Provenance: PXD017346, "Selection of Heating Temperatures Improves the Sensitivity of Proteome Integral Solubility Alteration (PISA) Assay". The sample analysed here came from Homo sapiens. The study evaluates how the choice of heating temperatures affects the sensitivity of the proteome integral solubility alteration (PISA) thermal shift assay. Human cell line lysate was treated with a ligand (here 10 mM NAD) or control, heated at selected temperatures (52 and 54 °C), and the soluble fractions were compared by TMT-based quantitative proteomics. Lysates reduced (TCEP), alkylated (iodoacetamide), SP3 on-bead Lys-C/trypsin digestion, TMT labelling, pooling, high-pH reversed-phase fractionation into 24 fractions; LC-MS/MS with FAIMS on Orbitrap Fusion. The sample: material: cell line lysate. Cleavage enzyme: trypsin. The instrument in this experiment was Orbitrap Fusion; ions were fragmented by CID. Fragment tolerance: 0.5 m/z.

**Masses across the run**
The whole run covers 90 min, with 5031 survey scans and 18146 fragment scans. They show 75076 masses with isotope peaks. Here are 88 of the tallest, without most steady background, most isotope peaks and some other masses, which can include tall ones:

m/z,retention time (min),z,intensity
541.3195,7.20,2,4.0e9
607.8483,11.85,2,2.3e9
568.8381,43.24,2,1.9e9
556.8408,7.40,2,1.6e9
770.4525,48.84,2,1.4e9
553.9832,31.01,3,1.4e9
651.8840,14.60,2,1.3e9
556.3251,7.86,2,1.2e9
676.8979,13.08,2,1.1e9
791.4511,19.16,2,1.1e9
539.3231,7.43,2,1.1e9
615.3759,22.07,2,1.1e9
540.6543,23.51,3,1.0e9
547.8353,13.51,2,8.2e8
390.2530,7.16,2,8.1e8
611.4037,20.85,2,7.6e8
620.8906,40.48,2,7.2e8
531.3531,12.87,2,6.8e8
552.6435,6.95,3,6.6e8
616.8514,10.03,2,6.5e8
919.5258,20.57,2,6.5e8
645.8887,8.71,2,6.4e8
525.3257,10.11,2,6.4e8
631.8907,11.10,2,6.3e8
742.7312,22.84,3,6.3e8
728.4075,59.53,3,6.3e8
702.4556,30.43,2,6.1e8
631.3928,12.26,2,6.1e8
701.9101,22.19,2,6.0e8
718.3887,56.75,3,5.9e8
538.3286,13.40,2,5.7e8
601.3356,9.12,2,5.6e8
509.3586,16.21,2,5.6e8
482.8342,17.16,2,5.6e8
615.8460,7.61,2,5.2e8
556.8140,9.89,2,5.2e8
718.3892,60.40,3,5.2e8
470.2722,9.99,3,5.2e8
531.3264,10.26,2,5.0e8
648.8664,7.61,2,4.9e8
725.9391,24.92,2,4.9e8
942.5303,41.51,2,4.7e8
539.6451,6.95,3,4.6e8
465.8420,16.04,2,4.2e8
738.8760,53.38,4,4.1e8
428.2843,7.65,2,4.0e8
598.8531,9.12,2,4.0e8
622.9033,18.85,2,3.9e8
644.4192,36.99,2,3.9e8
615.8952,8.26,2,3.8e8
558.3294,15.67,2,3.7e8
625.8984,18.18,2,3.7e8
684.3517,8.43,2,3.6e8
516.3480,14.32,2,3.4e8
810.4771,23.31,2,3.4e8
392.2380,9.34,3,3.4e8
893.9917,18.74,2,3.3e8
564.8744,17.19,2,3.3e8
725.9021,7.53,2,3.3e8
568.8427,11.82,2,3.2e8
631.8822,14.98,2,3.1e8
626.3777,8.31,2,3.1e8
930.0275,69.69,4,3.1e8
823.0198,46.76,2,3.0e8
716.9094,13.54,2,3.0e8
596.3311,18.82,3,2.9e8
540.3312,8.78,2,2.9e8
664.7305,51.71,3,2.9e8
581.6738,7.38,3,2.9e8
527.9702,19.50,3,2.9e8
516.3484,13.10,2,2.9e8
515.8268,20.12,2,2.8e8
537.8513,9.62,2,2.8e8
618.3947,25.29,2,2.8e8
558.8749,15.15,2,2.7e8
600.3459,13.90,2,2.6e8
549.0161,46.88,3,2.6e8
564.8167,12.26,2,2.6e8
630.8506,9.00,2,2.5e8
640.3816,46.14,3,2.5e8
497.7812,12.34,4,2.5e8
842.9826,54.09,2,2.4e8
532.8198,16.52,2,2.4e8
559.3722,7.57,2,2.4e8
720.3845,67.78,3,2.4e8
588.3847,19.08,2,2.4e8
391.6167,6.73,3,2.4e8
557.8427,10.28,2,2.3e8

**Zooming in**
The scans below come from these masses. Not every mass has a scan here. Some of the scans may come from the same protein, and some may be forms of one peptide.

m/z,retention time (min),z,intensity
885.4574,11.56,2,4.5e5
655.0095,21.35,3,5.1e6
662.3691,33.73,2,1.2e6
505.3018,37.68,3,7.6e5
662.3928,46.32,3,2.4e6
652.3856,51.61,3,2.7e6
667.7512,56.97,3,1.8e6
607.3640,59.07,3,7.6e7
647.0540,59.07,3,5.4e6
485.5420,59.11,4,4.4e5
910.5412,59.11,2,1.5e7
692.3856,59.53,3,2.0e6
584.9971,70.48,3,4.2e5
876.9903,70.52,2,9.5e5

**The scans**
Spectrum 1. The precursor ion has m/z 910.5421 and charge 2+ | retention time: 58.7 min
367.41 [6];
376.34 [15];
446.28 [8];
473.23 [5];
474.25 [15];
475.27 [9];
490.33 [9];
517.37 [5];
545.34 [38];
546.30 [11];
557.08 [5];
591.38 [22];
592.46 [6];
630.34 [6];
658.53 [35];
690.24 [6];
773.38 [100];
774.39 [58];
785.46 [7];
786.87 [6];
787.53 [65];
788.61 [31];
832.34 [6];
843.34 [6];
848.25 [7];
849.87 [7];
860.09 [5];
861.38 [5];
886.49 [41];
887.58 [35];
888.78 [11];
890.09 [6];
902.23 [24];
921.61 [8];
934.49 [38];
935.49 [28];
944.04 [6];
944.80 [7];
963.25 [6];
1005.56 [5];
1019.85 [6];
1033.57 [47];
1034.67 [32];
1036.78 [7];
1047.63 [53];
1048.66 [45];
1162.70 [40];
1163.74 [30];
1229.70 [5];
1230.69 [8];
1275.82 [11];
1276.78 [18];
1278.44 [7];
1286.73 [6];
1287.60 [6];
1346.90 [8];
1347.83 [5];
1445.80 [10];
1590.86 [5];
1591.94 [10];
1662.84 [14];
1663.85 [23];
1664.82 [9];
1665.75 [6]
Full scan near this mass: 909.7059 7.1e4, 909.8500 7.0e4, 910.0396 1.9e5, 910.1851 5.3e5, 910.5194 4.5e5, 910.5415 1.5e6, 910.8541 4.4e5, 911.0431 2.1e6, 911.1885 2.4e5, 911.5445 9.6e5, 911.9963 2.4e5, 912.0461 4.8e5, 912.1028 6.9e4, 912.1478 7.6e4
Candidate peptides:
  [TMT6plex]-PFAIDIFPVTNK[TMT6plex], probability 99%
Protein: Inactive C-alpha-formylglycine-generating enzyme 2 (SUMF2, Q8NBJ7)
Fragment assignments:
367.41 [6] "unassigned";
376.34 [15] "y1";
446.28 [8] "a2";
473.23 [5] "y2-NH3";
474.25 [15] "b2";
475.27 [9] "unassigned";
490.33 [9] "y2";
517.37 [5] "a3";
545.34 [38] "b3";
546.30 [11] "b3+i";
557.08 [5] "unassigned";
591.38 [22] "y3";
592.46 [6] "y3+i";
630.34 [6] "a4";
658.53 [35] "b4";
690.24 [6] "unassigned";
773.38 [100] "b5";
774.39 [58] "b5+i";
785.46 [7] "unassigned";
786.87 [6] "unassigned";
787.53 [65] "y5";
788.61 [31] "y5+i";
832.34 [6] "unassigned";
843.34 [6] "unassigned";
848.25 [7] "unassigned";
849.87 [7] "unassigned";
860.09 [5] "unassigned";
861.38 [5] "unassigned";
886.49 [41] "b6";
887.58 [35] "unassigned";
888.78 [11] "unassigned";
890.09 [6] "unassigned";
902.23 [24] "unassigned";
921.61 [8] "unassigned";
934.49 [38] "y6";
935.49 [28] "y6+i";
944.04 [6] "unassigned";
944.80 [7] "unassigned";
963.25 [6] "unassigned";
1005.56 [5] "a7";
1019.85 [6] "unassigned";
1033.57 [47] "b7";
1034.67 [32] "b7+i";
1036.78 [7] "unassigned";
1047.63 [53] "y7";
1048.66 [45] "y7+i";
1162.70 [40] "y8";
1163.74 [30] "y8+i";
1229.70 [5] "b9";
1230.69 [8] "unassigned";
1275.82 [11] "y9";
1276.78 [18] "unassigned";
1278.44 [7] "unassigned";
1286.73 [6] "unassigned";
1287.60 [6] "unassigned";
1346.90 [8] "y10";
1347.83 [5] "y10+i";
1445.80 [10] "unassigned";
1590.86 [5] "unassigned";
1591.94 [10] "unassigned";
1662.84 [14] "unassigned";
1663.85 [23] "unassigned";
1664.82 [9] "unassigned";
1665.75 [6] "unassigned"

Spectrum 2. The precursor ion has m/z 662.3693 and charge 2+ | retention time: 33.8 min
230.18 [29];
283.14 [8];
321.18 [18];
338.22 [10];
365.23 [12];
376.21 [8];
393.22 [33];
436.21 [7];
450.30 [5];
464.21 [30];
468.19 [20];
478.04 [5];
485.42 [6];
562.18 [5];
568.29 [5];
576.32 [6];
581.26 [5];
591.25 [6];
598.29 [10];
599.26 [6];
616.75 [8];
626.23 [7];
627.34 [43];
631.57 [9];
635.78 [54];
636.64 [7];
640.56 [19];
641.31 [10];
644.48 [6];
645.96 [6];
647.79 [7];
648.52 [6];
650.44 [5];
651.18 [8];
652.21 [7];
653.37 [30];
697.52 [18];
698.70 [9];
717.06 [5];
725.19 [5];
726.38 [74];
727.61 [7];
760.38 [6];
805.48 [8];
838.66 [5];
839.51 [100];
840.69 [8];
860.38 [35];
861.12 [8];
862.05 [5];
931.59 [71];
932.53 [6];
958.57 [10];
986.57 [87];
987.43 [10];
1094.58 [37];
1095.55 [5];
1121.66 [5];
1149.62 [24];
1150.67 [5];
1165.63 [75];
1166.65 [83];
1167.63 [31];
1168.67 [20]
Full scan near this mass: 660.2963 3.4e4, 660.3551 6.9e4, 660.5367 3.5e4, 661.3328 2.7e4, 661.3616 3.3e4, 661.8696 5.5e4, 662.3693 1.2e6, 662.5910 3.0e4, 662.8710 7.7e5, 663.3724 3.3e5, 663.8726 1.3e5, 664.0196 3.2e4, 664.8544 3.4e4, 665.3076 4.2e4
Candidate peptides:
  [TMT6plex]-YAYVLFYR, probability 99%
Protein: Ubiquitin carboxyl-terminal hydrolase 19 (USP19, O94966)
Fragment assignments:
230.18 [29] "unassigned";
283.14 [8] "unassigned";
321.18 [18] "y2-NH3";
338.22 [10] "y2";
365.23 [12] "a1";
376.21 [8] "unassigned";
393.22 [33] "b1";
436.21 [7] "a2";
450.30 [5] "unassigned";
464.21 [30] "b2";
468.19 [20] "y3-NH3";
478.04 [5] "unassigned";
485.42 [6] "unassigned";
562.18 [5] "unassigned";
568.29 [5] "unassigned";
576.32 [6] "unassigned";
581.26 [5] "y4-NH3";
591.25 [6] "unassigned";
598.29 [10] "y4";
599.26 [6] "unassigned";
616.75 [8] "unassigned";
626.23 [7] "unassigned";
627.34 [43] "b3";
631.57 [9] "unassigned";
635.78 [54] "unassigned";
636.64 [7] "unassigned";
640.56 [19] "unassigned";
641.31 [10] "unassigned";
644.48 [6] "unassigned";
645.96 [6] "unassigned";
647.79 [7] "unassigned";
648.52 [6] "unassigned";
650.44 [5] "unassigned";
651.18 [8] "unassigned";
652.21 [7] "unassigned";
653.37 [30] "precursor-H2O²⁺";
697.52 [18] "y5";
698.70 [9] "y5+i";
717.06 [5] "unassigned";
725.19 [5] "unassigned";
726.38 [74] "b4";
727.61 [7] "unassigned";
760.38 [6] "unassigned";
805.48 [8] "unassigned";
838.66 [5] "unassigned";
839.51 [100] "b5";
840.69 [8] "b5+i";
860.38 [35] "y6";
861.12 [8] "unassigned";
862.05 [5] "unassigned";
931.59 [71] "y7";
932.53 [6] "y7+i";
958.57 [10] "a6";
986.57 [87] "b6";
987.43 [10] "b6+i";
1094.58 [37] "unassigned";
1095.55 [5] "unassigned";
1121.66 [5] "a7";
1149.62 [24] "b7";
1150.67 [5] "b7+i";
1165.63 [75] "unassigned";
1166.65 [83] "unassigned";
1167.63 [31] "unassigned";
1168.67 [20] "unassigned"

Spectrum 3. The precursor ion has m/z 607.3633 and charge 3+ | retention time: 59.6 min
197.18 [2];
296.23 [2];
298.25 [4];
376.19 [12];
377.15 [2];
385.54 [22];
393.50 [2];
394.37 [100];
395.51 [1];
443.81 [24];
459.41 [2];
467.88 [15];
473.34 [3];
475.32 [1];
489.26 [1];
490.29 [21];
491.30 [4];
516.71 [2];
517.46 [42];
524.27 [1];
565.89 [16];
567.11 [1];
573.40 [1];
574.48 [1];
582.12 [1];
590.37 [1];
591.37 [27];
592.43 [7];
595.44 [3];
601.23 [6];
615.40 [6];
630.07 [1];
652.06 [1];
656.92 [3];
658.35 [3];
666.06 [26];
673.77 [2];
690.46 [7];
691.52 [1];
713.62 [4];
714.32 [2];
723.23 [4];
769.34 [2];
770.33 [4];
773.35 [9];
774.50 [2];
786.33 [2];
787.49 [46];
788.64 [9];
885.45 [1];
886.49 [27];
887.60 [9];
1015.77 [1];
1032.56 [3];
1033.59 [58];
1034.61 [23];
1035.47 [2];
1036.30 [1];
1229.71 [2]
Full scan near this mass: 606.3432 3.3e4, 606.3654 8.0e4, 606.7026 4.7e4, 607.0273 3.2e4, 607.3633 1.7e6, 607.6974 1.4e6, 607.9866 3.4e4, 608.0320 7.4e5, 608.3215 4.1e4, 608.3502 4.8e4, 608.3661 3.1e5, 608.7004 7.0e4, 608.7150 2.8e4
Same neutral mass as scan 1, in a different charge state. Shared peaks include scan 1's b5, b6, b7, b9, y1, y2, y3 and y5.
Candidate peptides:
  [TMT6plex]-PFAIDIFPVTNK[TMT6plex], probability 99%
Protein: Inactive C-alpha-formylglycine-generating enzyme 2 (SUMF2, Q8NBJ7)
Fragment assignments:
197.18 [2] "unassigned";
296.23 [2] "y3²⁺";
298.25 [4] "unassigned";
376.19 [12] "y1";
377.15 [2] "y1+i";
385.54 [22] "unassigned";
393.50 [2] "unassigned";
394.37 [100] "y5²⁺";
395.51 [1] "unassigned";
443.81 [24] "b6²⁺";
459.41 [2] "unassigned";
467.88 [15] "y6²⁺";
473.34 [3] "y2-NH3";
475.32 [1] "unassigned";
489.26 [1] "unassigned";
490.29 [21] "y2";
491.30 [4] "y2+i";
516.71 [2] "unassigned";
517.46 [42] "b7²⁺";
524.27 [1] "unassigned";
565.89 [16] "b8²⁺";
567.11 [1] "unassigned";
573.40 [1] "unassigned";
574.48 [1] "unassigned";
582.12 [1] "unassigned";
590.37 [1] "unassigned";
591.37 [27] "y3";
592.43 [7] "y3+i";
595.44 [3] "unassigned";
601.23 [6] "unassigned";
615.40 [6] "b9²⁺";
630.07 [1] "unassigned";
652.06 [1] "unassigned";
656.92 [3] "b10-H2O²⁺";
658.35 [3] "b4";
666.06 [26] "b10²⁺";
673.77 [2] "unassigned";
690.46 [7] "y4";
691.52 [1] "y4+i";
713.62 [4] "unassigned";
714.32 [2] "unassigned";
723.23 [4] "unassigned";
769.34 [2] "unassigned";
770.33 [4] "unassigned";
773.35 [9] "b5";
774.50 [2] "b5+i";
786.33 [2] "unassigned";
787.49 [46] "y5";
788.64 [9] "y5+i";
885.45 [1] "unassigned";
886.49 [27] "b6";
887.60 [9] "b6+i";
1015.77 [1] "unassigned";
1032.56 [3] "unassigned";
1033.59 [58] "b7";
1034.61 [23] "b7+i";
1035.47 [2] "unassigned";
1036.30 [1] "unassigned";
1229.71 [2] "b9"

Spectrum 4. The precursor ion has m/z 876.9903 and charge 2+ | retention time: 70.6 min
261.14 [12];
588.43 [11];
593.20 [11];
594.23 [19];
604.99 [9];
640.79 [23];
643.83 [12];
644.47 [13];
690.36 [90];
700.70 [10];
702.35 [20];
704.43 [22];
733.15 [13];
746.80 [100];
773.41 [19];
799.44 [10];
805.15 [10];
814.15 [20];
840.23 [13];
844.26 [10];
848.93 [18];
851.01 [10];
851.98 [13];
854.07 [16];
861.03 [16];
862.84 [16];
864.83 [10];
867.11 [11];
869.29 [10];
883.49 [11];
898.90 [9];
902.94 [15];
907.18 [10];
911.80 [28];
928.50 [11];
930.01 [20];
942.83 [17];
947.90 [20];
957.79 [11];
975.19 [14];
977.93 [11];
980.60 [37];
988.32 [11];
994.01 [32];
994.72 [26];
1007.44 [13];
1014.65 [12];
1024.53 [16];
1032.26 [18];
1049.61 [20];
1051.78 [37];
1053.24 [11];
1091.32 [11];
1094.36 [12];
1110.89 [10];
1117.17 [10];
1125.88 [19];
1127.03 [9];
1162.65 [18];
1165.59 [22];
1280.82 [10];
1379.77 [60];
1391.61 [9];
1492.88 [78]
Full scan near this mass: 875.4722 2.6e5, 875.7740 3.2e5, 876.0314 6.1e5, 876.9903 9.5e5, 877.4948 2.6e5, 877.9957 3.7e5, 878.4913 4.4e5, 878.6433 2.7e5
Candidate peptides:
  [TMT6plex]-LTFLYLANDVIQN, probability 99%
Protein: Regulation of nuclear pre-mRNA domain-containing protein 1B (RPRD1B, Q9NQG5) (or a close relative)
Fragment assignments:
261.14 [12] "y2";
588.43 [11] "y5";
593.20 [11] "unassigned";
594.23 [19] "unassigned";
604.99 [9] "unassigned";
640.79 [23] "unassigned";
643.83 [12] "unassigned";
644.47 [13] "unassigned";
690.36 [90] "unassigned";
700.70 [10] "unassigned";
702.35 [20] "y6";
704.43 [22] "b4";
733.15 [13] "unassigned";
746.80 [100] "unassigned";
773.41 [19] "y7";
799.44 [10] "unassigned";
805.15 [10] "unassigned";
814.15 [20] "unassigned";
840.23 [13] "unassigned";
844.26 [10] "unassigned";
848.93 [18] "unassigned";
851.01 [10] "unassigned";
851.98 [13] "unassigned";
854.07 [16] "unassigned";
861.03 [16] "unassigned";
862.84 [16] "unassigned";
864.83 [10] "unassigned";
867.11 [11] "unassigned";
869.29 [10] "unassigned";
883.49 [11] "unassigned";
898.90 [9] "unassigned";
902.94 [15] "unassigned";
907.18 [10] "unassigned";
911.80 [28] "unassigned";
928.50 [11] "unassigned";
930.01 [20] "unassigned";
942.83 [17] "unassigned";
947.90 [20] "unassigned";
957.79 [11] "unassigned";
975.19 [14] "unassigned";
977.93 [11] "unassigned";
980.60 [37] "b6";
988.32 [11] "unassigned";
994.01 [32] "unassigned";
994.72 [26] "unassigned";
1007.44 [13] "unassigned";
1014.65 [12] "unassigned";
1024.53 [16] "unassigned";
1032.26 [18] "unassigned";
1049.61 [20] "y9";
1051.78 [37] "b7";
1053.24 [11] "unassigned";
1091.32 [11] "unassigned";
1094.36 [12] "unassigned";
1110.89 [10] "unassigned";
1117.17 [10] "unassigned";
1125.88 [19] "unassigned";
1127.03 [9] "unassigned";
1162.65 [18] "y10";
1165.59 [22] "b8";
1280.82 [10] "b9";
1379.77 [60] "b10";
1391.61 [9] "unassigned";
1492.88 [78] "b11"

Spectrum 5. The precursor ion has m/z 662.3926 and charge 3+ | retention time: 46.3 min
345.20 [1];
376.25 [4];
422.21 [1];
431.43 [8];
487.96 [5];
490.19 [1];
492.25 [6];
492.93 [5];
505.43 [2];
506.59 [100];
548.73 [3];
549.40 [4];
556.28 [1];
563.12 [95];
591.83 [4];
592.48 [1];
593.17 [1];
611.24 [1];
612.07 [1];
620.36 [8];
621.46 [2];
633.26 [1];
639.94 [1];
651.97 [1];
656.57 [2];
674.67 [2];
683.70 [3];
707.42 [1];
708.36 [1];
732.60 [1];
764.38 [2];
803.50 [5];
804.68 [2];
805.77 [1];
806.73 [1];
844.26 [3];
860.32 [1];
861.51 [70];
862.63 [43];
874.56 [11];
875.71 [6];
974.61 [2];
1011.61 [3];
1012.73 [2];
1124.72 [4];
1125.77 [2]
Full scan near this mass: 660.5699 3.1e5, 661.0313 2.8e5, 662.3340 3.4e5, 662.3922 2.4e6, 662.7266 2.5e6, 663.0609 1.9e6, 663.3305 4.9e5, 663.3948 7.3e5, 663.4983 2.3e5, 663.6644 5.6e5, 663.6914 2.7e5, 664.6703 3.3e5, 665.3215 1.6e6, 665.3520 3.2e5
Candidate peptides: unknown

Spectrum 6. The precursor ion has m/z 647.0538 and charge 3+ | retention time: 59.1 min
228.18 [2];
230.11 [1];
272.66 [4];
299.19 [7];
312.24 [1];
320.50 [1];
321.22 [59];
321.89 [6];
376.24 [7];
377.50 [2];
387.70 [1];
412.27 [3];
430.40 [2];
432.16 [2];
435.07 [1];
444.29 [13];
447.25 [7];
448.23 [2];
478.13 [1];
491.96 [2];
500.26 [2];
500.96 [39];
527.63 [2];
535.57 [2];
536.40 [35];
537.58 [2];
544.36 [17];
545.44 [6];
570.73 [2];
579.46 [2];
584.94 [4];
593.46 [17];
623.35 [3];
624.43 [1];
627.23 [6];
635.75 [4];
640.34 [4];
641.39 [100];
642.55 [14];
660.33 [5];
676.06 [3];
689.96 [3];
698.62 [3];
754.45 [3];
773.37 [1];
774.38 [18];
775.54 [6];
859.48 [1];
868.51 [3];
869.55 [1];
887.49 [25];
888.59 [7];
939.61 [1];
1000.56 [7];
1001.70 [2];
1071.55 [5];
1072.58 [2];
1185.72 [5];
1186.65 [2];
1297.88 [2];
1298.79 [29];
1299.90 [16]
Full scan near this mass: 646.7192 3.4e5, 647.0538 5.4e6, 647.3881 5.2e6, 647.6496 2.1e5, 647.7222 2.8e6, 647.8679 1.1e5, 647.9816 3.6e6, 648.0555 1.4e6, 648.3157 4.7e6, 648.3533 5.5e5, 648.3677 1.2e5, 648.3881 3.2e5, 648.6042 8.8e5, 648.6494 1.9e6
Candidate peptides:
  [TMT6plex]-MALDNLLANLPPAK[TMT6plex], probability 99%
Protein: GTPase-activating protein and VPS9 domain-containing protein 1 (GAPVD1, Q14C86)
Fragment assignments:
228.18 [2] "unassigned";
230.11 [1] "unassigned";
272.66 [4] "y3²⁺";
299.19 [7] "unassigned";
312.24 [1] "unassigned";
320.50 [1] "unassigned";
321.22 [59] "y4²⁺";
321.89 [6] "unassigned";
376.24 [7] "y1";
377.50 [2] "unassigned";
387.70 [1] "unassigned";
412.27 [3] "unassigned";
430.40 [2] "unassigned";
432.16 [2] "b2";
435.07 [1] "unassigned";
444.29 [13] "b6²⁺";
447.25 [7] "y2";
448.23 [2] "y2+i";
478.13 [1] "unassigned";
491.96 [2] "unassigned";
500.26 [2] "unassigned";
500.96 [39] "b7²⁺";
527.63 [2] "unassigned";
535.57 [2] "unassigned";
536.40 [35] "b8²⁺";
537.58 [2] "unassigned";
544.36 [17] "y3";
545.44 [6] "unassigned";
570.73 [2] "unassigned";
579.46 [2] "unassigned";
584.94 [4] "unassigned";
593.46 [17] "b9²⁺";
623.35 [3] "y4-H2O";
624.43 [1] "y4-H2O+i";
627.23 [6] "unassigned";
635.75 [4] "unassigned";
640.34 [4] "y10²⁺";
641.39 [100] "y4";
642.55 [14] "y4+i";
660.33 [5] "b4";
676.06 [3] "unassigned";
689.96 [3] "unassigned";
698.62 [3] "b11²⁺";
754.45 [3] "unassigned";
773.37 [1] "unassigned";
774.38 [18] "b5";
775.54 [6] "b5+i";
859.48 [1] "unassigned";
868.51 [3] "y6";
869.55 [1] "y6+i";
887.49 [25] "b6";
888.59 [7] "b6+i";
939.61 [1] "y7";
1000.56 [7] "b7";
1001.70 [2] "b7+i";
1071.55 [5] "b8";
1072.58 [2] "b8+i";
1185.72 [5] "b9";
1186.65 [2] "b9+i";
1297.88 [2] "unassigned";
1298.79 [29] "b10";
1299.90 [16] "b10+i"

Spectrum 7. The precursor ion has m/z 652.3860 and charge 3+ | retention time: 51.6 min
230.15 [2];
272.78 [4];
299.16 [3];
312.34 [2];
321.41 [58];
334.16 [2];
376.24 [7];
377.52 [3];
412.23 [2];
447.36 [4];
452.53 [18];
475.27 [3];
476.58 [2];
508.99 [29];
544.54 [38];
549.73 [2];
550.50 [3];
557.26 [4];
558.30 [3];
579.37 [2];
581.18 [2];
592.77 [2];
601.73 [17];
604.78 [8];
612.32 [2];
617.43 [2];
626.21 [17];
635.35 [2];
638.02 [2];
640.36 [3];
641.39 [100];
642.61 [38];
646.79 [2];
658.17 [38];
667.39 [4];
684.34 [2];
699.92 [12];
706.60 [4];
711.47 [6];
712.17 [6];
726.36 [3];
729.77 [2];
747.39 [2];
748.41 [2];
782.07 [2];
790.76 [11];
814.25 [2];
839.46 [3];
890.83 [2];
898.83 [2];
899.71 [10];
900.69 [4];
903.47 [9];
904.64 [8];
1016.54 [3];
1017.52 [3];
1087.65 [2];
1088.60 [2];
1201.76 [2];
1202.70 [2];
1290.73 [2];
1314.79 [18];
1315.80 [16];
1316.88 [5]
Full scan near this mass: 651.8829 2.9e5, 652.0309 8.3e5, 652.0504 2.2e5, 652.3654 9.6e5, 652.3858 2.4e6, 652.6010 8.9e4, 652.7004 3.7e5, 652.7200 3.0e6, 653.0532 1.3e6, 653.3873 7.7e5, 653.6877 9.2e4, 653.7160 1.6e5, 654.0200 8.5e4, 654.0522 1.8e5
Against scan 6, the neutral mass is about 16.00 Da heavier. Recurring here: that scan's y1, y2, y3²⁺, y4, y4²⁺ and y10²⁺. Shifted by that mass, divided by the ion's charge: scan 6's b6 to 903.47, b6²⁺ to 452.53, b7 to 1016.54, b7²⁺ to 508.99, b8 to 1087.65.
Candidate peptides:
  [TMT6plex]-M[Oxidation]ALDNLLANLPPAK[TMT6plex], probability 99%
Protein: GTPase-activating protein and VPS9 domain-containing protein 1 (GAPVD1, Q14C86)
Fragment assignments:
230.15 [2] "unassigned";
272.78 [4] "y3²⁺";
299.16 [3] "unassigned";
312.34 [2] "unassigned";
321.41 [58] "y4²⁺";
334.16 [2] "unassigned";
376.24 [7] "y1";
377.52 [3] "unassigned";
412.23 [2] "unassigned";
447.36 [4] "y2";
452.53 [18] "b6²⁺";
475.27 [3] "unassigned";
476.58 [2] "unassigned";
508.99 [29] "b7²⁺";
544.54 [38] "b8²⁺ or y3";
549.73 [2] "unassigned";
550.50 [3] "unassigned";
557.26 [4] "unassigned";
558.30 [3] "unassigned";
579.37 [2] "unassigned";
581.18 [2] "unassigned";
592.77 [2] "unassigned";
601.73 [17] "b9²⁺";
604.78 [8] "unassigned";
612.32 [2] "unassigned";
617.43 [2] "unassigned";
626.21 [17] "unassigned";
635.35 [2] "unassigned";
638.02 [2] "unassigned";
640.36 [3] "y10²⁺";
641.39 [100] "y4";
642.61 [38] "unassigned";
646.79 [2] "unassigned";
658.17 [38] "b10²⁺";
667.39 [4] "unassigned";
684.34 [2] "unassigned";
699.92 [12] "unassigned";
706.60 [4] "b11²⁺";
711.47 [6] "unassigned";
712.17 [6] "unassigned";
726.36 [3] "unassigned";
729.77 [2] "unassigned";
747.39 [2] "unassigned";
748.41 [2] "unassigned";
782.07 [2] "unassigned";
790.76 [11] "b13²⁺";
814.25 [2] "unassigned";
839.46 [3] "unassigned";
890.83 [2] "unassigned";
898.83 [2] "unassigned";
899.71 [10] "unassigned";
900.69 [4] "unassigned";
903.47 [9] "b6";
904.64 [8] "unassigned";
1016.54 [3] "b7";
1017.52 [3] "unassigned";
1087.65 [2] "b8";
1088.60 [2] "b8+i";
1201.76 [2] "b9";
1202.70 [2] "b9+i";
1290.73 [2] "unassigned";
1314.79 [18] "b10";
1315.80 [16] "b10+i";
1316.88 [5] "unassigned"

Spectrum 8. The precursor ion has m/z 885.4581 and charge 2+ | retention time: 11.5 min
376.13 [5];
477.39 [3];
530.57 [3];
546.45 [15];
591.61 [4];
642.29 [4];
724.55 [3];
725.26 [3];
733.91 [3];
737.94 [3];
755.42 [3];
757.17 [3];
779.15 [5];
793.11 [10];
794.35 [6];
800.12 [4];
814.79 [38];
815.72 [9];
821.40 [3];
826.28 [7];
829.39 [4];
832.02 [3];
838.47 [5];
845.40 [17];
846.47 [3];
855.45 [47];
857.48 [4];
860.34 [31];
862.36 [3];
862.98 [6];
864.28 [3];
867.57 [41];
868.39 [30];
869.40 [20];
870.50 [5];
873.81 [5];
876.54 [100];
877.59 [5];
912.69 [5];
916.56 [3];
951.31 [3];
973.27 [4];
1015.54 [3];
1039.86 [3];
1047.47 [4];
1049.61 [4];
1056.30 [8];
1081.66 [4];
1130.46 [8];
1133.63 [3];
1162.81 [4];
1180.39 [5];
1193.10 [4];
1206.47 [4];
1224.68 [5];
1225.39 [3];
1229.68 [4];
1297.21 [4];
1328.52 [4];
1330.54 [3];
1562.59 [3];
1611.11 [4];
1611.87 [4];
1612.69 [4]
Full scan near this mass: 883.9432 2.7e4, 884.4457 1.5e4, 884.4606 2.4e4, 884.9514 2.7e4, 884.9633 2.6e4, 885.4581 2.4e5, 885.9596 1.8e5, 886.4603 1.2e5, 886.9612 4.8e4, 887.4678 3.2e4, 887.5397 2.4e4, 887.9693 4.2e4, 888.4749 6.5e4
Candidate peptides: no reliable match

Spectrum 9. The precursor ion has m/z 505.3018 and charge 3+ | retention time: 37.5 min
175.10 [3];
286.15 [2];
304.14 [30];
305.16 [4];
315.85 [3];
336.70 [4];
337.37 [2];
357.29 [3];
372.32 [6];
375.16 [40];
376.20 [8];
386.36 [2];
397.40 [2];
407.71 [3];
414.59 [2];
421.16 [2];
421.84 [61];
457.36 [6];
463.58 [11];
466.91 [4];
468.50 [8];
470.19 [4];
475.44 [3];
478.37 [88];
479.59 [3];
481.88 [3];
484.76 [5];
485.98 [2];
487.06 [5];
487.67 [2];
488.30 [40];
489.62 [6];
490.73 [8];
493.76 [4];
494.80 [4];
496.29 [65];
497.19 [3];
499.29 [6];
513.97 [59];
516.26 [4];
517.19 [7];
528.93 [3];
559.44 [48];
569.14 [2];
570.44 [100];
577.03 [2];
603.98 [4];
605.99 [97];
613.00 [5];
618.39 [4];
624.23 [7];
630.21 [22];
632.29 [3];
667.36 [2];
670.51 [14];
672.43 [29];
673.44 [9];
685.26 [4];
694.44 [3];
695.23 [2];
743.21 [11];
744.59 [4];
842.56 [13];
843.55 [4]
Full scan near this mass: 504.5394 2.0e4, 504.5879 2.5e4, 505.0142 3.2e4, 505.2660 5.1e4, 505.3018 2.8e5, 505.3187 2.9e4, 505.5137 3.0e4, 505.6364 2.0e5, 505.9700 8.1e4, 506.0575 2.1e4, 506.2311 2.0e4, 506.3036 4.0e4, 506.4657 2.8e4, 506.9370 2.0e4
Candidate peptides:
  [TMT6plex]-GSAALGGVLALAER, probability 99%
Protein: Mitotic-spindle organizing protein 2A (MZT2A, Q6P582)
Fragment assignments:
175.10 [3] "y1";
286.15 [2] "y2-H2O";
304.14 [30] "y2";
305.16 [4] "unassigned";
315.85 [3] "unassigned";
336.70 [4] "unassigned";
337.37 [2] "unassigned";
357.29 [3] "unassigned";
372.32 [6] "unassigned";
375.16 [40] "y3";
376.20 [8] "y3+i";
386.36 [2] "y7²⁺";
397.40 [2] "unassigned";
407.71 [3] "unassigned";
414.59 [2] "unassigned";
421.16 [2] "unassigned";
421.84 [61] "b8²⁺";
457.36 [6] "unassigned";
463.58 [11] "unassigned";
466.91 [4] "unassigned";
468.50 [8] "unassigned";
470.19 [4] "unassigned";
475.44 [3] "unassigned";
478.37 [88] "b9²⁺";
479.59 [3] "unassigned";
481.88 [3] "unassigned";
484.76 [5] "unassigned";
485.98 [2] "unassigned";
487.06 [5] "unassigned";
487.67 [2] "unassigned";
488.30 [40] "y4";
489.62 [6] "unassigned";
490.73 [8] "unassigned";
493.76 [4] "unassigned";
494.80 [4] "unassigned";
496.29 [65] "unassigned";
497.19 [3] "unassigned";
499.29 [6] "unassigned";
513.97 [59] "b10²⁺";
516.26 [4] "b4";
517.19 [7] "unassigned";
528.93 [3] "unassigned";
559.44 [48] "y5";
569.14 [2] "unassigned";
570.44 [100] "b11²⁺";
577.03 [2] "unassigned";
603.98 [4] "unassigned";
605.99 [97] "b12²⁺";
613.00 [5] "unassigned";
618.39 [4] "unassigned";
624.23 [7] "unassigned";
630.21 [22] "unassigned";
632.29 [3] "unassigned";
667.36 [2] "unassigned";
670.51 [14] "b13²⁺";
672.43 [29] "y6";
673.44 [9] "y6+i";
685.26 [4] "unassigned";
694.44 [3] "unassigned";
695.23 [2] "unassigned";
743.21 [11] "b7";
744.59 [4] "unassigned";
842.56 [13] "b8";
843.55 [4] "b8+i"

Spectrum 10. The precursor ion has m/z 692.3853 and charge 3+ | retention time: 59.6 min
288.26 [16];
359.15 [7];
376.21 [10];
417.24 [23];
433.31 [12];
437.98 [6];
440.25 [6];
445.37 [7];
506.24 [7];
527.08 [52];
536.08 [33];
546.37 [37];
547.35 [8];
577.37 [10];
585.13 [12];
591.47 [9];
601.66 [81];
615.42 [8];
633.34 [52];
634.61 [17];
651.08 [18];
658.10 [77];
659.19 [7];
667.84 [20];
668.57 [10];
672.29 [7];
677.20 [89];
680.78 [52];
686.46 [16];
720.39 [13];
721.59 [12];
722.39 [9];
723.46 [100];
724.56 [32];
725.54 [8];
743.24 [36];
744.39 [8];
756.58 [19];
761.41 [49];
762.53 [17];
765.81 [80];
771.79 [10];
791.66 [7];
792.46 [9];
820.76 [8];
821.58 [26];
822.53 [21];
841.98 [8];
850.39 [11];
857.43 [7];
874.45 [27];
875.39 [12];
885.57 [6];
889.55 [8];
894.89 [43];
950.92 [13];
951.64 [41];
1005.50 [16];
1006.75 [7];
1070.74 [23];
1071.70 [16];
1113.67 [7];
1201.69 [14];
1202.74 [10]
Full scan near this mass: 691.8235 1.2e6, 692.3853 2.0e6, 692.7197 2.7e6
Candidate peptides:
  [TMT6plex]-PLLGLPSYMLQSEELR, probability 99%
Protein: Dynamin-binding protein (DNMBP, Q6XZF7)
Fragment assignments:
288.26 [16] "y2";
359.15 [7] "unassigned";
376.21 [10] "unassigned";
417.24 [23] "y3";
433.31 [12] "unassigned";
437.98 [6] "y7²⁺";
440.25 [6] "b2";
445.37 [7] "unassigned";
506.24 [7] "unassigned";
527.08 [52] "b8-H2O²⁺";
536.08 [33] "b8²⁺";
546.37 [37] "y4";
547.35 [8] "y4+i";
577.37 [10] "unassigned";
585.13 [12] "y9²⁺";
591.47 [9] "unassigned";
601.66 [81] "b9²⁺";
615.42 [8] "y5-H2O";
633.34 [52] "y5";
634.61 [17] "unassigned";
651.08 [18] "unassigned";
658.10 [77] "b10²⁺";
659.19 [7] "unassigned";
667.84 [20] "y11-H2O²⁺";
668.57 [10] "unassigned";
672.29 [7] "unassigned";
677.20 [89] "y11²⁺";
680.78 [52] "unassigned";
686.46 [16] "precursor-H2O³⁺";
720.39 [13] "unassigned";
721.59 [12] "unassigned";
722.39 [9] "unassigned";
723.46 [100] "b5";
724.56 [32] "b5+i";
725.54 [8] "unassigned";
743.24 [36] "unassigned";
744.39 [8] "unassigned";
756.58 [19] "b12-H2O²⁺";
761.41 [49] "y6";
762.53 [17] "y6+i";
765.81 [80] "b12²⁺";
771.79 [10] "unassigned";
791.66 [7] "unassigned";
792.46 [9] "unassigned";
820.76 [8] "unassigned";
821.58 [26] "unassigned";
822.53 [21] "unassigned";
841.98 [8] "unassigned";
850.39 [11] "unassigned";
857.43 [7] "y7-NH3";
874.45 [27] "y7";
875.39 [12] "y7+i";
885.57 [6] "b14-H2O²⁺";
889.55 [8] "b7-H2O";
894.89 [43] "b14²⁺";
950.92 [13] "b15²⁺";
951.64 [41] "unassigned";
1005.50 [16] "y8";
1006.75 [7] "unassigned";
1070.74 [23] "b8";
1071.70 [16] "b8+i";
1113.67 [7] "unassigned";
1201.69 [14] "b9";
1202.74 [10] "b9+i"

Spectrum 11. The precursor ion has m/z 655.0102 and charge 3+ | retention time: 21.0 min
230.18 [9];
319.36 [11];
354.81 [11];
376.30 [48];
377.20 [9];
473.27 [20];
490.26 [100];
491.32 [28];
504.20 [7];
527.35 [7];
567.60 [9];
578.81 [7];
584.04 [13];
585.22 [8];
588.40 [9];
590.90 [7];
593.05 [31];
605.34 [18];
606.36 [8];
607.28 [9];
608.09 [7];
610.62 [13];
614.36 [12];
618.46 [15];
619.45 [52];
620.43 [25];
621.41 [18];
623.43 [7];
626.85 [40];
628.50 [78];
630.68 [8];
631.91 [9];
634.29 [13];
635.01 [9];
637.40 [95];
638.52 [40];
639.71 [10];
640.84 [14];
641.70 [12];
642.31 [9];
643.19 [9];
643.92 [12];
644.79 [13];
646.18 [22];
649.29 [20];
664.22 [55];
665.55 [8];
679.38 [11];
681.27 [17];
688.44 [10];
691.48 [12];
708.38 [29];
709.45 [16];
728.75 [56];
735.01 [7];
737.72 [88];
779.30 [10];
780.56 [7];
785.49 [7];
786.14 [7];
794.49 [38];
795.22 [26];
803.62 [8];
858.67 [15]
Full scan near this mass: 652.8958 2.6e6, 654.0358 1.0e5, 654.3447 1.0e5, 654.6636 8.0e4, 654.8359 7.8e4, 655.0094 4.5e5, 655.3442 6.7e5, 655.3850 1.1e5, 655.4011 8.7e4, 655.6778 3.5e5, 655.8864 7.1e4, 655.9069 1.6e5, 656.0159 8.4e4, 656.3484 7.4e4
Candidate peptides:
  FEEHVQSVDIAAFNK[TMT6plex], probability 99%
Protein: Elongation factor 1-delta (EEF1D, P29692)
Fragment assignments:
230.18 [9] "unassigned";
319.36 [11] "y3²⁺";
354.81 [11] "y4²⁺";
376.30 [48] "y1";
377.20 [9] "y1+i";
473.27 [20] "y2-NH3";
490.26 [100] "y2";
491.32 [28] "y2+i";
504.20 [7] "y7²⁺";
527.35 [7] "b9-H2O²⁺";
567.60 [9] "unassigned";
578.81 [7] "unassigned";
584.04 [13] "unassigned";
585.22 [8] "unassigned";
588.40 [9] "unassigned";
590.90 [7] "unassigned";
593.05 [31] "b10²⁺";
605.34 [18] "unassigned";
606.36 [8] "unassigned";
607.28 [9] "unassigned";
608.09 [7] "unassigned";
610.62 [13] "unassigned";
614.36 [12] "unassigned";
618.46 [15] "unassigned";
619.45 [52] "y3-H2O or b11-H2O²⁺";
620.43 [25] "unassigned";
621.41 [18] "unassigned";
623.43 [7] "unassigned";
626.85 [40] "unassigned";
628.50 [78] "b11²⁺";
630.68 [8] "unassigned";
631.91 [9] "unassigned";
634.29 [13] "unassigned";
635.01 [9] "unassigned";
637.40 [95] "y3";
638.52 [40] "y3+i";
639.71 [10] "unassigned";
640.84 [14] "unassigned";
641.70 [12] "unassigned";
642.31 [9] "b5";
643.19 [9] "unassigned";
643.92 [12] "unassigned";
644.79 [13] "unassigned";
646.18 [22] "unassigned";
649.29 [20] "precursor-H2O³⁺";
664.22 [55] "b12²⁺";
665.55 [8] "unassigned";
679.38 [11] "unassigned";
681.27 [17] "unassigned";
688.44 [10] "unassigned";
691.48 [12] "unassigned";
708.38 [29] "y4";
709.45 [16] "y4+i";
728.75 [56] "unassigned";
735.01 [7] "unassigned";
737.72 [88] "b13²⁺";
779.30 [10] "y5 or y12²⁺";
780.56 [7] "unassigned";
785.49 [7] "b14-H2O²⁺";
786.14 [7] "unassigned";
794.49 [38] "b14²⁺";
795.22 [26] "unassigned";
803.62 [8] "unassigned";
858.67 [15] "unassigned"

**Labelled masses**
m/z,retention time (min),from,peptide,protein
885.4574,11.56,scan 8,unknown,-
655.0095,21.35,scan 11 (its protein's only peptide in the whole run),FEEHVQSVDIAAFNK[TMT6plex],EEF1D (rests on one peptide)
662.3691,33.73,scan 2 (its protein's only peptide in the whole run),[TMT6plex]-YAYVLFYR,USP19 (rests on one peptide)
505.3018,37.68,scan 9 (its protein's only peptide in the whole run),[TMT6plex]-GSAALGGVLALAER,MZT2A (rests on one peptide)
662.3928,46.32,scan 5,unknown,-
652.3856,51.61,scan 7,[TMT6plex]-M[Oxidation]ALDNLLANLPPAK[TMT6plex],GAPVD1
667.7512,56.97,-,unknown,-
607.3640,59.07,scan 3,[TMT6plex]-PFAIDIFPVTNK[TMT6plex],SUMF2
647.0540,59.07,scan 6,[TMT6plex]-MALDNLLANLPPAK[TMT6plex],GAPVD1
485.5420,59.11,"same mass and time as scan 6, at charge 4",[TMT6plex]-MALDNLLANLPPAK[TMT6plex],GAPVD1
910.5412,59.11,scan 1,[TMT6plex]-PFAIDIFPVTNK[TMT6plex],SUMF2
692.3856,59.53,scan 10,[TMT6plex]-PLLGLPSYMLQSEELR,DNMBP
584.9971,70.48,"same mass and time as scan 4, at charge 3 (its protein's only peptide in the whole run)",[TMT6plex]-LTFLYLANDVIQN,RPRD1B (or a close relative) (rests on one peptide)
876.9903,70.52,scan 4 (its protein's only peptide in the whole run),[TMT6plex]-LTFLYLANDVIQN,RPRD1B (or a close relative) (rests on one peptide)